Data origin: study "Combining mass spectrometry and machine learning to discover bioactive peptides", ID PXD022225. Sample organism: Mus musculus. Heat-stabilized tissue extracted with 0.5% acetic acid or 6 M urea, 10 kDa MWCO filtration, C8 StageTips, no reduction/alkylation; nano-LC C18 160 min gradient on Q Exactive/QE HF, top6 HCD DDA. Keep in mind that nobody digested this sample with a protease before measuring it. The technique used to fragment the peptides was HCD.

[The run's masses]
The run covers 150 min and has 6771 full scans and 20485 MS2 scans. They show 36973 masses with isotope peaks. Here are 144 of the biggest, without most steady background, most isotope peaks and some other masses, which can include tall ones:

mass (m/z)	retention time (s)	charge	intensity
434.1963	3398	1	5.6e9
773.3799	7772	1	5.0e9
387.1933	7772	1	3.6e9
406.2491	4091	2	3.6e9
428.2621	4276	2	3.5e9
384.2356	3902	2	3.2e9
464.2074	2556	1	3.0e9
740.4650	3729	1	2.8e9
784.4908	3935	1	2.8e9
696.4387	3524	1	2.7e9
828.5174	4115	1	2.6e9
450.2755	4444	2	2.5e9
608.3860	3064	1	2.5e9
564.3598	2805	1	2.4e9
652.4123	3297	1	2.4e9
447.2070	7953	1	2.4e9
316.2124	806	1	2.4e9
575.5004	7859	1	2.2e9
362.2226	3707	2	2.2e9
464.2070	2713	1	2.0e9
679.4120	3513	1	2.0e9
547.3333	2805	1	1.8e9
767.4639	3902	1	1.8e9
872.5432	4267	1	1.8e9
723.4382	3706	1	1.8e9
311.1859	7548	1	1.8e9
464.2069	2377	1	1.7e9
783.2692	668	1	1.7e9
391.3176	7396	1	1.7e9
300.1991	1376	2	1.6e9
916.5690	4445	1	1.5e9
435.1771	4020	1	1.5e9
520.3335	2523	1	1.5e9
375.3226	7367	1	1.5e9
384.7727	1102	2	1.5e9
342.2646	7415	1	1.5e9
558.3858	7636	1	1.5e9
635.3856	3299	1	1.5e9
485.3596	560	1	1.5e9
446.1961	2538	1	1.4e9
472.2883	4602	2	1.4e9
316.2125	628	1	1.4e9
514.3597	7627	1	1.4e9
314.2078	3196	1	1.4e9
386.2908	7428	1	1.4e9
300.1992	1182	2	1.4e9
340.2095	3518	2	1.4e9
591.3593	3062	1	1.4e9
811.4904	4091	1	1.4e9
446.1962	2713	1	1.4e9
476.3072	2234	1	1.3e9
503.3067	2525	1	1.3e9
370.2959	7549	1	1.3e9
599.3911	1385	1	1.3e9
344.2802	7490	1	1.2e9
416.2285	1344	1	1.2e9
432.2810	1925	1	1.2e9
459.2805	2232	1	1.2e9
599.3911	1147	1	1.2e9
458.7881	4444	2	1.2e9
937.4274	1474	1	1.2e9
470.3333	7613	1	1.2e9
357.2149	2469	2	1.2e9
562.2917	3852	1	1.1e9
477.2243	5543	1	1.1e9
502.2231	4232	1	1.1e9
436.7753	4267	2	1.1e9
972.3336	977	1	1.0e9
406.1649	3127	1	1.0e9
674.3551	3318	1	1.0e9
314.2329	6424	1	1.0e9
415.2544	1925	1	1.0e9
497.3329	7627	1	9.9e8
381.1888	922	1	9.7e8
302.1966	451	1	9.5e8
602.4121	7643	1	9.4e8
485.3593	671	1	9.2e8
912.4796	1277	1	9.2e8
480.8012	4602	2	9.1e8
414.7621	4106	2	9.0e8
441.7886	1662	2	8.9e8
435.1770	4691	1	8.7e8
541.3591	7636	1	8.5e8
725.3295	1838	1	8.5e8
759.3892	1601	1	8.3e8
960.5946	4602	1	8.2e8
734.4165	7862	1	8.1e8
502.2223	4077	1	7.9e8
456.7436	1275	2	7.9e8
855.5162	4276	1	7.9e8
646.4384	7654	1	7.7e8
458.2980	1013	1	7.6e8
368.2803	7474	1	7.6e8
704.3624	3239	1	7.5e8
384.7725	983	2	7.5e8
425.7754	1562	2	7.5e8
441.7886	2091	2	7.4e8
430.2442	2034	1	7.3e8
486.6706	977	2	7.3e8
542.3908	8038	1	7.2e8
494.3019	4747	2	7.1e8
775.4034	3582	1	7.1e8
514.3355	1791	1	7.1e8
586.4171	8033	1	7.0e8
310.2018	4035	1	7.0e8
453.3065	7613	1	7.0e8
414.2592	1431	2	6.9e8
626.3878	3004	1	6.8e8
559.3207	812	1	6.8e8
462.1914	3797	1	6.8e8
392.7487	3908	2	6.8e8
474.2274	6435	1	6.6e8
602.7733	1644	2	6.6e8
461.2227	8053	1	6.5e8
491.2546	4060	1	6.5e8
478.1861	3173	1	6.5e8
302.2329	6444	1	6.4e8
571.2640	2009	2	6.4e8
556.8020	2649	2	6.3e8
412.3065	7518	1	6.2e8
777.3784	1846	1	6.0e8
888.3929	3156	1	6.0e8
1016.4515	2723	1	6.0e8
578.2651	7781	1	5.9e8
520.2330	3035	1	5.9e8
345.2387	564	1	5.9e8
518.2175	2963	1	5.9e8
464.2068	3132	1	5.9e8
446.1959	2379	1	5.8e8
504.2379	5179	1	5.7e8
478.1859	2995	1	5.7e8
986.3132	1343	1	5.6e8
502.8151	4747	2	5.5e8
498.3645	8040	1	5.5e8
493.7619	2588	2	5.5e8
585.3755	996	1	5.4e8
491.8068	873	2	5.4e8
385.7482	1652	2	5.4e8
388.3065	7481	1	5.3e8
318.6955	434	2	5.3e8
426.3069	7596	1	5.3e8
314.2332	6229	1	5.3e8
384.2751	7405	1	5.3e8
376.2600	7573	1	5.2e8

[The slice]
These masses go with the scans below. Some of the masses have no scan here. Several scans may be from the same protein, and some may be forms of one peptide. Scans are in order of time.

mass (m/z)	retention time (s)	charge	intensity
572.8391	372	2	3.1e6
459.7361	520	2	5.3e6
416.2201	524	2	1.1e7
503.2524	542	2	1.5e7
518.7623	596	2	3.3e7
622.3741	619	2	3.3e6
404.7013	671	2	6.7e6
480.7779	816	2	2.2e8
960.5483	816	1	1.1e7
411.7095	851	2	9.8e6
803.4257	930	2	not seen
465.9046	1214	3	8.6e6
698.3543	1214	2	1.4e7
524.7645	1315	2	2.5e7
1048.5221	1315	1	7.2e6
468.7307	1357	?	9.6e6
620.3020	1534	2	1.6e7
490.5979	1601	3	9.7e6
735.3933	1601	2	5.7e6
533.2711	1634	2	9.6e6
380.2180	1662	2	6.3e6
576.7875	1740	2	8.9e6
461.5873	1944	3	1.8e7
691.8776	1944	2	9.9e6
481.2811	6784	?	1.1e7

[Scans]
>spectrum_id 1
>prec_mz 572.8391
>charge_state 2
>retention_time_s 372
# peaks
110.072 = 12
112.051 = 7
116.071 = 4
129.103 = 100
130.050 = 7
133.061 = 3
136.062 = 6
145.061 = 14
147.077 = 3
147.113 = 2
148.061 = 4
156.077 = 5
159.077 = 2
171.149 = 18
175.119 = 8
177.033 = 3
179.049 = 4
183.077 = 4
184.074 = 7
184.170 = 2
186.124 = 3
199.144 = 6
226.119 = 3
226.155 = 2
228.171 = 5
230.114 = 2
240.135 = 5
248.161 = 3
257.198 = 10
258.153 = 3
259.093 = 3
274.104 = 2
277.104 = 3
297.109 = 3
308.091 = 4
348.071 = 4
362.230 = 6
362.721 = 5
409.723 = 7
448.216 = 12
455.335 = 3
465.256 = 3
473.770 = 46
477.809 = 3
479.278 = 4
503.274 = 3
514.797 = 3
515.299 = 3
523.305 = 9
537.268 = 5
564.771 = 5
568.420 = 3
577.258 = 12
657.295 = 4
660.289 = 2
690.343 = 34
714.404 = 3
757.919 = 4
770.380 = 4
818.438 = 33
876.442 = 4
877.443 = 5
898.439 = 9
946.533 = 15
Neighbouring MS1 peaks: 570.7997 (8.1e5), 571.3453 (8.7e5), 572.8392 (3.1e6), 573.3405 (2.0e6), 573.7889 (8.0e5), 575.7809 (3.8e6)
Peak labels: 448.22 y4, 577.26 y5, 690.34 y6, 818.44 y7, 409.72 y7^2, 946.53 y8, 473.77 y8^2, 523.31 y9^2, 199.14 b2, 455.34 b4, 568.42 b5, 477.81 b8^2, 465.26 y8-17^2, 171.15 a2
Peptide call: VVKKIETRDG [near certain]

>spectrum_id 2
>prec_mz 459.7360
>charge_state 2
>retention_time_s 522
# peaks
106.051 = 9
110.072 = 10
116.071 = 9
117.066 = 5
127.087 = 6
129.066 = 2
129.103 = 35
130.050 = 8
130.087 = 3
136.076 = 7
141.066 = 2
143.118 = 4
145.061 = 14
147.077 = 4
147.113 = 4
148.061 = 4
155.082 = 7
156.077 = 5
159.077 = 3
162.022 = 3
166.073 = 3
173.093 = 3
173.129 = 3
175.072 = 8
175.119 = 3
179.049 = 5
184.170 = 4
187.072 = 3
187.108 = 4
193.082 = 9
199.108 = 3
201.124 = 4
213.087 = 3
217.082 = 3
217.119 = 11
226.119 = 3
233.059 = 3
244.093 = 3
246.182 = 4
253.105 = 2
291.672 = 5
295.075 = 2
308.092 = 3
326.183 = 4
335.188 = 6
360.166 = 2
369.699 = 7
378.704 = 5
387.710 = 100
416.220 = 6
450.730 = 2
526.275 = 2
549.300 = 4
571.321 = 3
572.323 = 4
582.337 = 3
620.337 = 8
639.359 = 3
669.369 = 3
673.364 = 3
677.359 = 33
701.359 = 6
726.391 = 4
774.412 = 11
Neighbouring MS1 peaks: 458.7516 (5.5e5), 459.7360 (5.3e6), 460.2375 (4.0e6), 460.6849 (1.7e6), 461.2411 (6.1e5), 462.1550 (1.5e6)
Peak labels: 106.05 y1, 193.08 y2, 549.30 y5, 620.34 y6, 677.36 y7, 774.41 y8, 387.71 y8^2, 416.22 y9^2, 145.06 b2, 526.28 b6, 639.36 b7, 726.39 b8, 175.07 y2-18, 378.70 y8-18^2, 117.07 a2, 450.73 p-18^2, 127.09 internal-GP-28, 129.07 internal-GA, 155.08 internal-GP, 173.13 internal-IS-28, 201.12 internal-IS, 226.12 internal-PGA, 582.34 internal-PGARIS
Peptide call: SGPGARISSS [near certain]

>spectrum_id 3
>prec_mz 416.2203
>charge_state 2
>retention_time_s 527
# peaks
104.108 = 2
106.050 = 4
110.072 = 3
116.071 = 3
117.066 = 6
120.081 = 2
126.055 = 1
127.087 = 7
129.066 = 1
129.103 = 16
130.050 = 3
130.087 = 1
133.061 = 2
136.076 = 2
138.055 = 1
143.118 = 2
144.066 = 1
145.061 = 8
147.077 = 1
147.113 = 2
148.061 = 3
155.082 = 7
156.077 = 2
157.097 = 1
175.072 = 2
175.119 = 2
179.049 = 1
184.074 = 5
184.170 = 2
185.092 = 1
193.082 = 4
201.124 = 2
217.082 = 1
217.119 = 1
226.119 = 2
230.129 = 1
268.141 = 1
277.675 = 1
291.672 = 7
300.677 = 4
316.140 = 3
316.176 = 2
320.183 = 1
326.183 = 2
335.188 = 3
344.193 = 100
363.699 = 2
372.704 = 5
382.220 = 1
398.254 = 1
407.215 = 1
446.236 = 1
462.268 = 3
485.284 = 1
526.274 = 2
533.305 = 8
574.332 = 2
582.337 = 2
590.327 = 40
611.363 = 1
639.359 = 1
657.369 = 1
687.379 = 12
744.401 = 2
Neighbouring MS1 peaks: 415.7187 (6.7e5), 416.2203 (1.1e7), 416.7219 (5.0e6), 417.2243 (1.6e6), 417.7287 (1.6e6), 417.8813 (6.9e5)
Compared with scan 2, the neutral mass is about 87.03 Da lighter. Recurring here: that scan's b2, b6, b7, y1 and y2. Shifted by that mass, divided by the ion's charge: scan 2's y5 to 462.27 (y4 here), y6 to 533.31 (y5 here), y7 to 590.33 (y6 here), y8 to 687.38 (y7 here), y8^2 to 344.19 (y7^2 here).
Peak labels: 106.05 y1, 193.08 y2, 462.27 y4, 533.31 y5, 590.33 y6, 687.38 y7, 344.19 y7^2, 744.40 y8, 372.70 y8^2, 145.06 b2, 526.27 b6, 639.36 b7, 320.18 b7^2, 363.70 b8^2, 175.07 y2-18, 335.19 y7-18^2, 117.07 a2, 611.36 a7, 407.22 p-18^2, 127.09 internal-GP-28, 129.07 internal-GA, 155.08 internal-GP, 201.12 internal-IS, 226.12 internal-PGA, 382.22 internal-PGAR, 398.25 internal-GARI, 582.34 internal-PGARIS
Peptide call: SGPGARISS [near certain]

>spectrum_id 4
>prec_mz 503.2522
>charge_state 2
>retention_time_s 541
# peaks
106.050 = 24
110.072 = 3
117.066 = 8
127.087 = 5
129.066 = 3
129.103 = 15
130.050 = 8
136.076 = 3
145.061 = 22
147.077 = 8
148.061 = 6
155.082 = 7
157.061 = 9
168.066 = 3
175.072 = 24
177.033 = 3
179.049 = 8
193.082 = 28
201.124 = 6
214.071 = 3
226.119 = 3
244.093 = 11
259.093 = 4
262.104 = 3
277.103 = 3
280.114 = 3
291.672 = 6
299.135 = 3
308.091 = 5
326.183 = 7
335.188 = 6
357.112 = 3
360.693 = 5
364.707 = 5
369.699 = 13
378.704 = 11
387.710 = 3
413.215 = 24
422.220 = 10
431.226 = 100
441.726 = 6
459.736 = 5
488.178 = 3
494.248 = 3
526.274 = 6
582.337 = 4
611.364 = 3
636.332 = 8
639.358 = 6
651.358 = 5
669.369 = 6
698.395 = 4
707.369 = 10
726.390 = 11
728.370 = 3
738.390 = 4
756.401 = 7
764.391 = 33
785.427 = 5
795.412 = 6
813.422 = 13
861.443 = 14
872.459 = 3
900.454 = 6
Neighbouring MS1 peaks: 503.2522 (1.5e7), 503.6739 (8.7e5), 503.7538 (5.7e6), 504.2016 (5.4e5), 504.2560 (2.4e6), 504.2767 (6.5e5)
Relative to scan 2, this peptide measures about 87.03 Da heavier. The peaks in common include scan 2's b2, b6, b7, b8, y1 and y2. Moved by the same mass, divided by the ion's charge: that scan's y5 to 636.33 (y6 here), y6 to 707.37 (y7 here), y7 to 764.39 (y8 here), y8 to 861.44 (y9 here), y8^2 to 431.23 (y9^2 here).
Peak labels: 106.05 y1, 193.08 y2, 280.11 y3, 636.33 y6, 707.37 y7, 764.39 y8, 861.44 y9, 431.23 y9^2, 459.74 y10^2, 145.06 b2, 299.14 b4, 526.27 b6, 639.36 b7, 726.39 b8, 813.42 b9, 900.45 b10, 175.07 y2-18, 262.10 y3-18, 422.22 y9-18^2, 795.41 b9-18, 441.73 b10-18^2, 117.07 a2, 611.36 a7, 698.40 a8, 785.43 a9, 872.46 a10, 494.25 p-18^2, 127.09 internal-GP-28, 129.07 internal-GA, 155.08 internal-GP, 201.12 internal-IS, 226.12 internal-PGA, 582.34 internal-PGARIS
Peptide call: SGPGARISSSS [near certain]

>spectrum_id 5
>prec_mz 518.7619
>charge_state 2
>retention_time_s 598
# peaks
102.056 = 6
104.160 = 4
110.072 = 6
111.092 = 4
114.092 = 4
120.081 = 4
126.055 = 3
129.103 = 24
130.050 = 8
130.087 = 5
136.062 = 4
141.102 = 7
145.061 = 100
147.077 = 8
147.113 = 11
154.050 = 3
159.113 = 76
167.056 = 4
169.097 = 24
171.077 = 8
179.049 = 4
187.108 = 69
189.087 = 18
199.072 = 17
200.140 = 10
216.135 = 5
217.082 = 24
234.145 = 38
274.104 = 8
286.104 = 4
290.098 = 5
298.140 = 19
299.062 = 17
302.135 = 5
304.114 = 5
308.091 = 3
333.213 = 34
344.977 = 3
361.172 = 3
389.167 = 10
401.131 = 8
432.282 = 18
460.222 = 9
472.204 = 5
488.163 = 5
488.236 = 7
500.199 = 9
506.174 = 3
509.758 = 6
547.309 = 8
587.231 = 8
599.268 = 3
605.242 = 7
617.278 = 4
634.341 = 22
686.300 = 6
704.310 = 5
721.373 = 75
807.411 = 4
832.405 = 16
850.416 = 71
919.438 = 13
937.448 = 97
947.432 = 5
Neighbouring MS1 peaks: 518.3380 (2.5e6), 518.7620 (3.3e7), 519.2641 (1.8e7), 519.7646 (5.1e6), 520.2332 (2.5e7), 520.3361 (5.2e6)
Peak labels: 147.11 y1, 234.15 y2, 333.21 y3, 432.28 y4, 547.31 y5, 634.34 y6, 721.37 y7, 850.42 y8, 937.45 y9, 187.11 b2, 605.24 b6, 704.31 b7, 129.10 y1-18, 130.09 y1-17, 216.14 y2-18, 832.41 y8-18, 919.44 y9-18, 460.22 y9-18^2, 169.10 b2-18, 298.14 b3-18, 472.20 b5-18, 587.23 b6-18, 686.30 b7-18, 159.11 a2, 509.76 p-18^2, 189.09 internal-SE-28, 199.07 internal-SE-18, 217.08 internal-SE, 286.10 internal-SES-18, 290.10 internal-SSD, 302.14 internal-SDV, 304.11 internal-SES, 389.17 internal-SSDV, 102.06 imm(E)
Peptide call: VSESSDVVSK [near certain]

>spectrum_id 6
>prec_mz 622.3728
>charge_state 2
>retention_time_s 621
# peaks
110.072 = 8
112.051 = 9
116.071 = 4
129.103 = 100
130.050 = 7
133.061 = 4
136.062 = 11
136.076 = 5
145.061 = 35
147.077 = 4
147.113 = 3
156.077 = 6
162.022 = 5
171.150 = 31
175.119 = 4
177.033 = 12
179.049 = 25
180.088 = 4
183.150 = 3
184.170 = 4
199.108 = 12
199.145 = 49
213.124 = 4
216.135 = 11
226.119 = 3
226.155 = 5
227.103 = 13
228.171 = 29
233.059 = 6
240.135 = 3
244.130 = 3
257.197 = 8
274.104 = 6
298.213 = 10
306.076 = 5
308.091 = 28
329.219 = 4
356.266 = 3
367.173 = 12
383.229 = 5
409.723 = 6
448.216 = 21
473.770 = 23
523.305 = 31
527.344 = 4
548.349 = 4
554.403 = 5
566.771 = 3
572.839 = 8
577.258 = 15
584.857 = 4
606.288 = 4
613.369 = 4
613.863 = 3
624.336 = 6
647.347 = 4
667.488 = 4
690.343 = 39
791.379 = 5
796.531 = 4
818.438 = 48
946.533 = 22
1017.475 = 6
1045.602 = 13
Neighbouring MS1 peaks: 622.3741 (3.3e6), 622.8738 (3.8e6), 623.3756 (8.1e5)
Compared with scan 1, this peptide measures about 99.07 Da heavier. The peaks in common include scan 1's y4, y5, y6, y7, y7^2, y8, y8^2 and y9^2. Moved by the same mass, divided by the ion's charge: scan 1's b4 to 554.40 (b5 here), b5 to 667.49 (b6 here), b8^2 to 527.34 (b9^2 here).
Peak labels: 448.22 y4, 577.26 y5, 690.34 y6, 818.44 y7, 409.72 y7^2, 946.53 y8, 473.77 y8^2, 1045.60 y9, 523.31 y9^2, 572.84 y10^2, 199.15 b2, 298.21 b3, 554.40 b5, 667.49 b6, 796.53 b7, 527.34 b9^2, 584.86 b10^2, 171.15 a2, 613.37 p-18^2, 613.86 p-17^2, 228.17 internal-VK, 257.20 internal-KK, 356.27 internal-VKK
Peptide call: VVVKKIETRDG [near certain]

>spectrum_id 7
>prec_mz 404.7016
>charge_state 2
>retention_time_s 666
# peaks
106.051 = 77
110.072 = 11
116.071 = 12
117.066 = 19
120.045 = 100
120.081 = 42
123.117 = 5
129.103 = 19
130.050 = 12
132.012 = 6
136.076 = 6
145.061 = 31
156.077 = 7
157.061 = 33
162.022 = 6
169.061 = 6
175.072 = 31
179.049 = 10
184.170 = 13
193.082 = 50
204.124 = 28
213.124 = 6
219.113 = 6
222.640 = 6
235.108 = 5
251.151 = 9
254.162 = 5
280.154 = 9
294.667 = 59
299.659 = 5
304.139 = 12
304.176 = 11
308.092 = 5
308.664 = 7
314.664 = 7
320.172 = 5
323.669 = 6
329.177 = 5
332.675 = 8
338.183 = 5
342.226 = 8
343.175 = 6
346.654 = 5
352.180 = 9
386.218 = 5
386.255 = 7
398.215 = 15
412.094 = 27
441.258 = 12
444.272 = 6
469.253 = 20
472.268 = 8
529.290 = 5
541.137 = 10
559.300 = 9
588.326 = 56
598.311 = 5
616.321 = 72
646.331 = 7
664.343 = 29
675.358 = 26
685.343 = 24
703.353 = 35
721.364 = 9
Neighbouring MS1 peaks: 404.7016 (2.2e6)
Peak labels: 106.05 y1, 193.08 y2, 664.34 y6, 332.68 y6^2, 721.36 y7, 145.06 b2, 398.22 b4, 469.25 b5, 616.32 b6, 308.66 b6^2, 703.35 b7, 352.18 b7^2, 175.07 y2-18, 646.33 y6-18, 323.67 y6-18^2, 598.31 b6-18, 299.66 b6-18^2, 685.34 b7-18, 343.18 b7-18^2, 117.07 a2, 441.26 a5, 588.33 a6, 675.36 a7, 219.11 internal-AF, 235.11 internal-FS, 254.16 internal-PR, 472.27 internal-PRAF, 559.30 internal-PRAFS, 120.08 imm(F)
Peptide call: SGPRAFSS [near certain]

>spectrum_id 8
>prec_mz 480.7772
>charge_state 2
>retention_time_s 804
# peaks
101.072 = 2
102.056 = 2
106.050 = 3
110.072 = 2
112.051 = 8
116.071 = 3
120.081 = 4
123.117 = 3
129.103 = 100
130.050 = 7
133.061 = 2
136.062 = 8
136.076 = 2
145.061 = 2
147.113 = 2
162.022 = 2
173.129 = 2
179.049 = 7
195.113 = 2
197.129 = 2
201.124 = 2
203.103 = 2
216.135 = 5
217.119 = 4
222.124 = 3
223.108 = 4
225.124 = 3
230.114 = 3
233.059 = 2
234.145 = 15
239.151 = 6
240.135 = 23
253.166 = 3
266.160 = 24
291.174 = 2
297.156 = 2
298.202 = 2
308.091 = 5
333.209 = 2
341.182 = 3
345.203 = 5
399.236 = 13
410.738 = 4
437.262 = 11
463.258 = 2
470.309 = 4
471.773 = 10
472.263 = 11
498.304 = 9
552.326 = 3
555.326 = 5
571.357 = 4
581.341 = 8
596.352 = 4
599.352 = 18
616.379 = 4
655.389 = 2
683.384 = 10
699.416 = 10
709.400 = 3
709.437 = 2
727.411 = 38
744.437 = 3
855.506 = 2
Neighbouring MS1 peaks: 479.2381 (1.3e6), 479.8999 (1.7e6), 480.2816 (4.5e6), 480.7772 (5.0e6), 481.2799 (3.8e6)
Peak labels: 106.05 y1, 234.15 y2, 130.05 b1, 399.24 b3, 498.30 b4, 599.35 b5, 727.41 b6, 855.51 b7, 216.14 y2-18, 217.12 y2-17, 225.12 b2-18, 581.34 b5-18, 291.17 b5-18^2, 709.40 b6-18, 102.06 a1, 470.31 a4, 571.36 a5, 699.42 a6, 471.77 p-18^2, 472.26 p-17^2, 101.07 imm(Q)
Peptide call: (ac)-SIRVTQKS [near certain]

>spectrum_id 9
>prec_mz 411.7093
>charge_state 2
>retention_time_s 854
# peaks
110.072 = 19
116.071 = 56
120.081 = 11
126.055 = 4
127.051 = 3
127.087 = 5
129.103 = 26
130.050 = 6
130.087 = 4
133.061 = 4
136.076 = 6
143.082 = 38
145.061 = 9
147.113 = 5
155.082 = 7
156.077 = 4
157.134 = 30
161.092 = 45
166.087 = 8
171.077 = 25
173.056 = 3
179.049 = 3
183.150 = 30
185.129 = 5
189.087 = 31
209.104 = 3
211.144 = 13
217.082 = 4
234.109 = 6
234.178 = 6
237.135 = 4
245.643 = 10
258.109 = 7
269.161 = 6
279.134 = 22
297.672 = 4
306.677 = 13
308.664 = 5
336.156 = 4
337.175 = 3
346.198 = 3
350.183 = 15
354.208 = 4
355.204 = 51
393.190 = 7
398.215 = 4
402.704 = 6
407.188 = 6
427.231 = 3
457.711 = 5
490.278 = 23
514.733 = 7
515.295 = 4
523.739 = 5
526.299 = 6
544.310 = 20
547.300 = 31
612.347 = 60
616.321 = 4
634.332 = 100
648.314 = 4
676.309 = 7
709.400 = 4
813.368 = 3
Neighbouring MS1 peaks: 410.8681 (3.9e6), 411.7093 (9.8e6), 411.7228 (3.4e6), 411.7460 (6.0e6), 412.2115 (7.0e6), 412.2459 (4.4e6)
Peak labels: 166.09 y1, 490.28 y4, 245.64 y4^2, 547.30 y5, 634.33 y6, 189.09 b2, 616.32 y6-18, 308.66 y6-18^2, 171.08 b2-18, 258.11 b3-18, 161.09 a2, 402.70 p-18^2, 398.22 internal-SGPR, 120.08 imm(F)
Peptide call: STSGPRAF [near certain]

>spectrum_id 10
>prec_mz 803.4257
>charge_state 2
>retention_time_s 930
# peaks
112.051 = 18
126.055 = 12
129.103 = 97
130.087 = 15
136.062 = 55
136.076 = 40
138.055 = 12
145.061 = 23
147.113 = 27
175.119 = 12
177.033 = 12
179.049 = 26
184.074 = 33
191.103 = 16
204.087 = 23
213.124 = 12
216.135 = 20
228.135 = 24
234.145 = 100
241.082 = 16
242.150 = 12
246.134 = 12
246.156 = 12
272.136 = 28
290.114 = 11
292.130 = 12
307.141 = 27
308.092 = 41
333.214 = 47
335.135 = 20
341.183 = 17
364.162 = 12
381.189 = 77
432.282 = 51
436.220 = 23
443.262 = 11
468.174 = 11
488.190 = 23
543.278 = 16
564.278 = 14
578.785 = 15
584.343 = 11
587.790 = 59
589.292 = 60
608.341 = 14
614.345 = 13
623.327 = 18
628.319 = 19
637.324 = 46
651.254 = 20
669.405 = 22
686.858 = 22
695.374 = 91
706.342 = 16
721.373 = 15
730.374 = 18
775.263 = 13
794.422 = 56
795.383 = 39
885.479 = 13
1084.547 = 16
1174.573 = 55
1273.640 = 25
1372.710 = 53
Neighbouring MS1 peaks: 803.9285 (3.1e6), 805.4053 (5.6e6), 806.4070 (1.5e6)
Against scan 5, the neutral mass is about 569.33 Da heavier. Shared peaks include that scan's y1, y2, y3, y4 and y7. Moved by the same mass: that scan's b6 to 1174.57 (b11 here), b7 to 1273.64 (b12 here).
Peak labels: 147.11 y1, 234.15 y2, 333.21 y3, 432.28 y4, 721.37 y7, 272.14 b2, 669.41 b6, 885.48 b8, 1174.57 b11, 587.79 b11^2, 1273.64 b12, 637.32 b12^2, 1372.71 b13, 686.86 b13^2, 730.37 b14^2, 129.10 y1-18, 130.09 y1-17, 216.14 y2-18, 578.79 b11-18^2, 628.32 b12-18^2, 794.42 p-18^2
Peptide call: RDGKLVSESSDVVSK [near certain]

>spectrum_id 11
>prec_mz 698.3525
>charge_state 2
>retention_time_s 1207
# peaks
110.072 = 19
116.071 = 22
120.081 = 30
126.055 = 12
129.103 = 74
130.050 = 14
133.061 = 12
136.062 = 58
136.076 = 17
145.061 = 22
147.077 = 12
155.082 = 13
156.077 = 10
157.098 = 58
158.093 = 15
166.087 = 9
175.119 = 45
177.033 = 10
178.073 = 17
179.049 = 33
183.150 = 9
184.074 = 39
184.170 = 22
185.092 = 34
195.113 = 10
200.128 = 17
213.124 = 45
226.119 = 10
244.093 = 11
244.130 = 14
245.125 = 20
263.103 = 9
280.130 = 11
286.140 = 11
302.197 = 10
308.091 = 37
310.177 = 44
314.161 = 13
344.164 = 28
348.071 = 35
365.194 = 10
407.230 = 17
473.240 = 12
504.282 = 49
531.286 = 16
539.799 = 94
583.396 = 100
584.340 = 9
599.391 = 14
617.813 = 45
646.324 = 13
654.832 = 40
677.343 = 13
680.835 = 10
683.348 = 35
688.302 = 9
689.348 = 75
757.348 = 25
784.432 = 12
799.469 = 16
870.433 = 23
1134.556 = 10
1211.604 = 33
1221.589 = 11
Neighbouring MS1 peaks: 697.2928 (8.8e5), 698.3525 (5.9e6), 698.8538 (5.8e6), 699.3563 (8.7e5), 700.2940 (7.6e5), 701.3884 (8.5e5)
Compared with scan 3, this peptide measures about 564.26 Da heavier. The peaks in common include that scan's b2. Moved by the same mass, divided by the ion's charge: that scan's y2 to 757.35 (y7 here), y8^2 to 654.83 (y13^2 here).
Peak labels: 175.12 y1, 757.35 y7, 870.43 y8, 654.83 y13^2, 145.06 b2, 1134.56 b12, 1221.59 b13, 158.09 y1-17, 245.13 y2-17, 617.81 y12-17^2, 646.32 y13-17^2, 689.35 p-18^2, 226.12 internal-PGA, 120.08 imm(F)
Peptide call: SGPGARISSSSFSR [very likely]

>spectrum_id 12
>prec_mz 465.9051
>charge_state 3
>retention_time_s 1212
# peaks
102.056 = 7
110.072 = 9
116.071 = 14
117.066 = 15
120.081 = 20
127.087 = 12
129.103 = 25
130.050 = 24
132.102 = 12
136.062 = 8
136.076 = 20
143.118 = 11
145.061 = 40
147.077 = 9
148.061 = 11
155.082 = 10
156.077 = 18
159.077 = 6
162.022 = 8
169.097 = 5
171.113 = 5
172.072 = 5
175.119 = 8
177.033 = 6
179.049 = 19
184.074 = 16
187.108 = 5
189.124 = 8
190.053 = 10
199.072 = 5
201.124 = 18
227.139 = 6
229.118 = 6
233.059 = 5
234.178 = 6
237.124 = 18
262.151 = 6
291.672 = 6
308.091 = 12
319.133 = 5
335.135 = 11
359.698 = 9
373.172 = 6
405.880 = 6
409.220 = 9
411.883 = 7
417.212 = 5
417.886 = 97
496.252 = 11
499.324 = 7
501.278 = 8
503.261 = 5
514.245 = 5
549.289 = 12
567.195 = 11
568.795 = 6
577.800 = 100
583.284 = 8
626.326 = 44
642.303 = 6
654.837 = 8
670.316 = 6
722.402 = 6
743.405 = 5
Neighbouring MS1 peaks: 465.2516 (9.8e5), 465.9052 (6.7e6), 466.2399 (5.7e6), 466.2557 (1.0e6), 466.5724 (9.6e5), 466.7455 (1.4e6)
Same neutral mass as scan 11, in a different charge state and at about the same time. Recurring here: that scan's b2, y1 and y13^2.
Peak labels: 175.12 y1, 262.15 y2, 409.22 y3, 496.25 y4, 583.28 y5, 670.32 y6, 549.29 y10^2, 577.80 y11^2, 626.33 y12^2, 417.89 y12^3, 654.84 y13^2, 145.06 b2, 568.80 y11-18^2, 117.07 a2, 120.08 imm(F)
Peptide call: SGPGARISSSSFSR [near certain]

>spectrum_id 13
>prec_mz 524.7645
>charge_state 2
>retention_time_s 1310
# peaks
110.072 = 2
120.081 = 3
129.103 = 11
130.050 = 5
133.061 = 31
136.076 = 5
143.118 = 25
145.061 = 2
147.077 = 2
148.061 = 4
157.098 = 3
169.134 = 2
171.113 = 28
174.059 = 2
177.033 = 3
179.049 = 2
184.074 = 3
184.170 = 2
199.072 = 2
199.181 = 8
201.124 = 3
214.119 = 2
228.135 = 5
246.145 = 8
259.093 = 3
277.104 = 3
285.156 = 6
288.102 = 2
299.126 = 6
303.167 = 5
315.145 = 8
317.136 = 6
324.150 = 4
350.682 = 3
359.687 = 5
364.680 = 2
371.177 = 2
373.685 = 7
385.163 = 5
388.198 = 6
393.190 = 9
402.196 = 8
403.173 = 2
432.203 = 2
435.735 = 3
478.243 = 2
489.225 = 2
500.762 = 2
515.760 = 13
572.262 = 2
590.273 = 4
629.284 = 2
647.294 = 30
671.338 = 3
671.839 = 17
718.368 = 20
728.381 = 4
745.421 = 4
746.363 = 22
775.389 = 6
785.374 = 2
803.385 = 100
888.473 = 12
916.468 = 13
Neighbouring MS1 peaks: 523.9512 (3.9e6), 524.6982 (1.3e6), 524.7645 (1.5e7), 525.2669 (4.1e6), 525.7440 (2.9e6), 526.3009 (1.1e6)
Peak labels: 133.06 y2, 246.15 y3, 303.17 y4, 432.20 b4, 489.23 b5, 590.27 b6, 647.29 b7, 324.15 b7^2, 746.36 b8, 373.69 b8^2, 803.39 b9, 402.20 b9^2, 916.47 b10, 228.14 y3-18, 285.16 y4-18, 572.26 b6-18, 629.28 b7-18, 315.15 b7-18^2, 364.68 b8-18^2, 785.37 b9-18, 393.19 b9-18^2, 478.24 b11-18^2, 718.37 a8, 775.39 a9, 888.47 a10, 515.76 p-18^2, 129.10 internal-GV-28, 143.12 internal-GL-28, 145.06 internal-GS, 157.10 internal-GV, 171.11 internal-GL, 214.12 internal-GVG
Peptide call: RGSMGTGVGLGG [near certain]

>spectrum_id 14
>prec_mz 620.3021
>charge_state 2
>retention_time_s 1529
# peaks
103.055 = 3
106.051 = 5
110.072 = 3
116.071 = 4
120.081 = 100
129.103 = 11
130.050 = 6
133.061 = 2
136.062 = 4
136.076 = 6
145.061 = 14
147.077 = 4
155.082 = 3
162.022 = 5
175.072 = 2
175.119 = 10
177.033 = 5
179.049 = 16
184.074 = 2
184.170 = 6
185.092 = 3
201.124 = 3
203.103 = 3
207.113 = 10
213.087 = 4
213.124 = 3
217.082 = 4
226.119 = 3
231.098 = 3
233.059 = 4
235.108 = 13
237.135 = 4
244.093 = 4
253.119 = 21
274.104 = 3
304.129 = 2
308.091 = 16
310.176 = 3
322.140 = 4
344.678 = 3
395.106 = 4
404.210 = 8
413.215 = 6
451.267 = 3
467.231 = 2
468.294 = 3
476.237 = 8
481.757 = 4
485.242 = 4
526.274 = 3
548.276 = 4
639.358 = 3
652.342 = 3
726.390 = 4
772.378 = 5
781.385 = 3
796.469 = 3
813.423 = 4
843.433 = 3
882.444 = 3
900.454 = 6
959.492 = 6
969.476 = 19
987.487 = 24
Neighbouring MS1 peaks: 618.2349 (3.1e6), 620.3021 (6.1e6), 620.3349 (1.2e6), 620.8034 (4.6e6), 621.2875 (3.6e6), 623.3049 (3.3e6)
Against scan 12, the neutral mass is about 156.10 Da lighter. Shared peaks include that scan's b2. Moved by the same mass, divided by the ion's charge: scan 12's y2 to 106.05 (y1 here), y3 to 253.12 (y2 here), y12^2 to 548.28 (y11^2 here).
Peak labels: 106.05 y1, 253.12 y2, 548.28 y11^2, 145.06 b2, 526.27 b6, 639.36 b7, 726.39 b8, 813.42 b9, 900.45 b10, 987.49 b11, 235.11 y2-18, 322.14 y3-18, 882.44 b10-18, 969.48 b11-18, 485.24 b11-18^2, 959.49 a11, 147.08 internal-SS-28, 155.08 internal-GP, 175.07 internal-SS, 201.12 internal-IS, 226.12 internal-PGA, 120.08 imm(F)
Peptide call: SGPGARISSSSFS [near certain]

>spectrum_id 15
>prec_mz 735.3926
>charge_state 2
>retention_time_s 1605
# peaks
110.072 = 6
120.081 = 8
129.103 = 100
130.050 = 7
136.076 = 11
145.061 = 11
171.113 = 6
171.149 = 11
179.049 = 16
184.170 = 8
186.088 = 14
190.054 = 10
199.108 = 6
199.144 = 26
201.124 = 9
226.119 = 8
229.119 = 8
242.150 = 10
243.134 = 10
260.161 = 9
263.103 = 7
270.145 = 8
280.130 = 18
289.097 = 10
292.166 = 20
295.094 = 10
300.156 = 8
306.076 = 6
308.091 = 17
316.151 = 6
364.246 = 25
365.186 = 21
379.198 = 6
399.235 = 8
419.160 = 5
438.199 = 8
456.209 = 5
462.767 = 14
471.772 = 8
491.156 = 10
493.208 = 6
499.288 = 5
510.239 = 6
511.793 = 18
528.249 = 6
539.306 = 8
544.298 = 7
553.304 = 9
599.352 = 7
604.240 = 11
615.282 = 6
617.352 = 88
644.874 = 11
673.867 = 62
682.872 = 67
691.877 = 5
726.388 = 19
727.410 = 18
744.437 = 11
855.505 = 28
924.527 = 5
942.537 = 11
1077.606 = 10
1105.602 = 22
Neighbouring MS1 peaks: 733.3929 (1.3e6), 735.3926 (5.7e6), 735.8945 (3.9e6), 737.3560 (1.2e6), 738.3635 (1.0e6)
Compared with scan 8, this peptide measures about 509.23 Da heavier. Shared peaks include scan 8's b1, b3, b5, b6 and b7. Shifted by that mass: that scan's y1 to 615.28 (y5 here).
Peak labels: 365.19 y3, 528.25 y4, 615.28 y5, 130.05 b1, 243.13 b2, 399.24 b3, 599.35 b5, 727.41 b6, 855.51 b7, 942.54 b8, 471.77 b8^2, 1105.60 b9, 553.30 b9^2, 617.35 b10^2, 682.87 b11^2, 510.24 y4-18, 924.53 b8-18, 462.77 b8-18^2, 544.30 b9-18^2, 673.87 b11-18^2, 1077.61 a9, 726.39 p-18^2, 201.12 internal-VT, 292.17 internal-YK, 379.20 internal-KSY, 136.08 imm(Y)
Peptide call: (ac)-SIRVTQKSYKMS [near certain]

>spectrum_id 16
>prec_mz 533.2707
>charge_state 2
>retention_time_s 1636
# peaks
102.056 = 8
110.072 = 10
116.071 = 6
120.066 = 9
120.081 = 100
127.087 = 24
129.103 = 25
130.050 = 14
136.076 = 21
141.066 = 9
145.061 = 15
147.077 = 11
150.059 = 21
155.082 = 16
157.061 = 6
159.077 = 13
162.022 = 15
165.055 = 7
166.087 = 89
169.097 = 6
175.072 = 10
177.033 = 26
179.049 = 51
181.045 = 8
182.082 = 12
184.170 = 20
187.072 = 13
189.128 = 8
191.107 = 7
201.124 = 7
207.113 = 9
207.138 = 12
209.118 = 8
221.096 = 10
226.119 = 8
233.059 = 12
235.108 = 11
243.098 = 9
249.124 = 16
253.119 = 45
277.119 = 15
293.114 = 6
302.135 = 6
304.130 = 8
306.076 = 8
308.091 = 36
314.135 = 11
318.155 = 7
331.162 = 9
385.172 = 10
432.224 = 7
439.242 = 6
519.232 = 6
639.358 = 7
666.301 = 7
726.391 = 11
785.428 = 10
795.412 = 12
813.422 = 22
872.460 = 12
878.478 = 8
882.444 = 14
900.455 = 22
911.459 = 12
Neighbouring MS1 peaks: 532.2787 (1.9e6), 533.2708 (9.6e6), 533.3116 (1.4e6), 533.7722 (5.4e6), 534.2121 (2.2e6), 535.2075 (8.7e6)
Compared with scan 14, this peptide measures about 174.06 Da lighter. Shifted by that mass: scan 14's b9 to 639.36 (b7 here), b10 to 726.39 (b8 here), b11 to 813.42 (b9 here).
Peak labels: 166.09 y1, 253.12 y2, 911.46 y9, 155.08 b2, 439.24 b5, 639.36 b7, 726.39 b8, 813.42 b9, 900.46 b10, 235.11 y2-18, 795.41 b9-18, 882.44 b10-18, 127.09 a2, 785.43 a9, 872.46 a10, 226.12 internal-PGA, 120.08 imm(F)
Peptide call: GPGARISSSSF [near certain]

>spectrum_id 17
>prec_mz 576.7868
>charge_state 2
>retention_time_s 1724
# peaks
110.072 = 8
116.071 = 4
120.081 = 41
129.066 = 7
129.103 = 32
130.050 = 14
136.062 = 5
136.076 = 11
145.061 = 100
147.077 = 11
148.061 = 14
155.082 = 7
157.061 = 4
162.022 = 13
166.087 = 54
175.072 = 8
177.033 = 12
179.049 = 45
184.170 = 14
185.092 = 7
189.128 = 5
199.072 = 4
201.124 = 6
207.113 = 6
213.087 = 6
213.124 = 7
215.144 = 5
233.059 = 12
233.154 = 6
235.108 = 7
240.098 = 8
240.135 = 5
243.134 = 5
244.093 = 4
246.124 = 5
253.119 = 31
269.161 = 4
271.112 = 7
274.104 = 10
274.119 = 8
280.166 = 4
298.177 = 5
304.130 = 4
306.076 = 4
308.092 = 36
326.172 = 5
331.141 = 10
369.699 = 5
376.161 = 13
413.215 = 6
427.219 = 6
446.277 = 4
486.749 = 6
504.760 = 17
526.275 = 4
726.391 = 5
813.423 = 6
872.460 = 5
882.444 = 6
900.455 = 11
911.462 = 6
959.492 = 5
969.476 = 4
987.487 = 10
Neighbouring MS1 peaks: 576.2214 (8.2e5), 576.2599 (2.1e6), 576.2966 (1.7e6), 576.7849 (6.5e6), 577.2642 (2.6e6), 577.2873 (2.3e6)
Relative to scan 14, this peptide measures about 87.03 Da lighter. Recurring here: scan 14's b2, b6, b8, b9, b10 and b11. Moved by the same mass, divided by the ion's charge: scan 14's y2 to 166.09 (y1 here), y11^2 to 504.76 (y10^2 here).
Peak labels: 166.09 y1, 253.12 y2, 911.46 y9, 504.76 y10^2, 145.06 b2, 526.28 b6, 726.39 b8, 813.42 b9, 900.46 b10, 987.49 b11, 235.11 y2-18, 882.44 b10-18, 969.48 b11-18, 872.46 a10, 959.49 a11, 129.07 internal-GA, 147.08 internal-SS-28, 155.08 internal-GP, 157.06 internal-SS-18, 175.07 internal-SS, 201.12 internal-IS, 120.08 imm(F)
Peptide call: SGPGARISSSSF [near certain]

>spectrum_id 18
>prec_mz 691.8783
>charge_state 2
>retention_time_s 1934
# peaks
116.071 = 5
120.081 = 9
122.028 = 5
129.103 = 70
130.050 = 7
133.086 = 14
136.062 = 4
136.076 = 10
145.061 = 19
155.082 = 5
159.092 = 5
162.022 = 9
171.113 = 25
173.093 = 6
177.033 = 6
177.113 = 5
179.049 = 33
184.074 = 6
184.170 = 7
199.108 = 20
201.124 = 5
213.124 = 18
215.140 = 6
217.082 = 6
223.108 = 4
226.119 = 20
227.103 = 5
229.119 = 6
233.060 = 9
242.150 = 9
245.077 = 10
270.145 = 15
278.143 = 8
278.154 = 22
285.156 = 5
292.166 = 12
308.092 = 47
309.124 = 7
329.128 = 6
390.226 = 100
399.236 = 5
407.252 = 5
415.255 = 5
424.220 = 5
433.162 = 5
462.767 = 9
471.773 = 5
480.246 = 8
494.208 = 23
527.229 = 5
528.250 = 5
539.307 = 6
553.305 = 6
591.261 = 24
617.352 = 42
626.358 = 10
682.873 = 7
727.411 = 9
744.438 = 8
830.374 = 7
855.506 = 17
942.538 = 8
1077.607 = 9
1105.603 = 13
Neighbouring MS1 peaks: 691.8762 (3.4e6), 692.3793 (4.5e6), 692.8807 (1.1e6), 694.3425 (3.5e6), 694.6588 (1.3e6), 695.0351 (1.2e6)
Compared with scan 15, the neutral mass is about 87.03 Da lighter. The peaks in common include scan 15's b3, b6, b7, b8, b8^2, b9, b9^2 and b10^2. Moved by the same mass: scan 15's y3 to 278.15 (y2 here), y5 to 528.25 (y4 here).
Peak labels: 278.15 y2, 528.25 y4, 130.05 b1, 399.24 b3, 727.41 b6, 855.51 b7, 942.54 b8, 471.77 b8^2, 1105.60 b9, 553.31 b9^2, 617.35 b10^2, 462.77 b8-18^2, 215.14 a2, 1077.61 a9, 682.87 p-18^2, 136.08 imm(Y)
Peptide call: (ac)-SIRVTQKSYKM [near certain]

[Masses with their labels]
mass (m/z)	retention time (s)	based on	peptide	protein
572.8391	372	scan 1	VVKKIETRDG	Krt8 (or a close relative)
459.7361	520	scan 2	SGPGARISSS	Krt8 (or a close relative)
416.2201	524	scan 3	SGPGARISS	Krt8 (or a close relative)
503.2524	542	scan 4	SGPGARISSSS	Krt8 (or a close relative)
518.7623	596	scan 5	VSESSDVVSK	Krt8 (or a close relative)
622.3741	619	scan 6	VVVKKIETRDG	Krt8 (or a close relative)
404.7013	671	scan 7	SGPRAFSS	Krt8 (or a close relative)
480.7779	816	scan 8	(ac)-SIRVTQKS	Krt8 (or a close relative)
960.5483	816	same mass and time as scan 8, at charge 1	(ac)-SIRVTQKS	Krt8 (or a close relative)
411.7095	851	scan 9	STSGPRAF	Krt8 (or a close relative)
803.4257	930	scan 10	RDGKLVSESSDVVSK	Krt8 (or a close relative)
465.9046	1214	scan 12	SGPGARISSSSFSR	Krt8 (or a close relative)
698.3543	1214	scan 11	SGPGARISSSSFSR	Krt8 (or a close relative)
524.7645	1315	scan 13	RGSMGTGVGLGG	Krt8 (or a close relative)
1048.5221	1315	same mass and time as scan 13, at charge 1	RGSMGTGVGLGG	Krt8 (or a close relative)
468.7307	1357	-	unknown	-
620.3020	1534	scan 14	SGPGARISSSSFS	Krt8 (or a close relative)
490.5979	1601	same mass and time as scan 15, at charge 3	(ac)-SIRVTQKSYKMS	Krt8 (or a close relative)
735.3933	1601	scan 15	(ac)-SIRVTQKSYKMS	Krt8 (or a close relative)
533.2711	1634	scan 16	GPGARISSSSF	Krt8 (or a close relative)
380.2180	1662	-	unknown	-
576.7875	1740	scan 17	SGPGARISSSSF	Krt8 (or a close relative)
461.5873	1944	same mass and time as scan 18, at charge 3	(ac)-SIRVTQKSYKM	Krt8 (or a close relative)
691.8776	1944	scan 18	(ac)-SIRVTQKSYKM	Krt8 (or a close relative)
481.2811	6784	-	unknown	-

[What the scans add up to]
- Scans 1, 2, 3, 4, 5, 6, 7, 8, 9, 10, 11, 12, 13, 14, 15, 16, 17 and 18: 17 peptides of Keratin, type II cytoskeletal 8 (Krt8, P11679). These scans cover residues 2-22, 27-40, 49-60 and 468-490 of its 490 residues.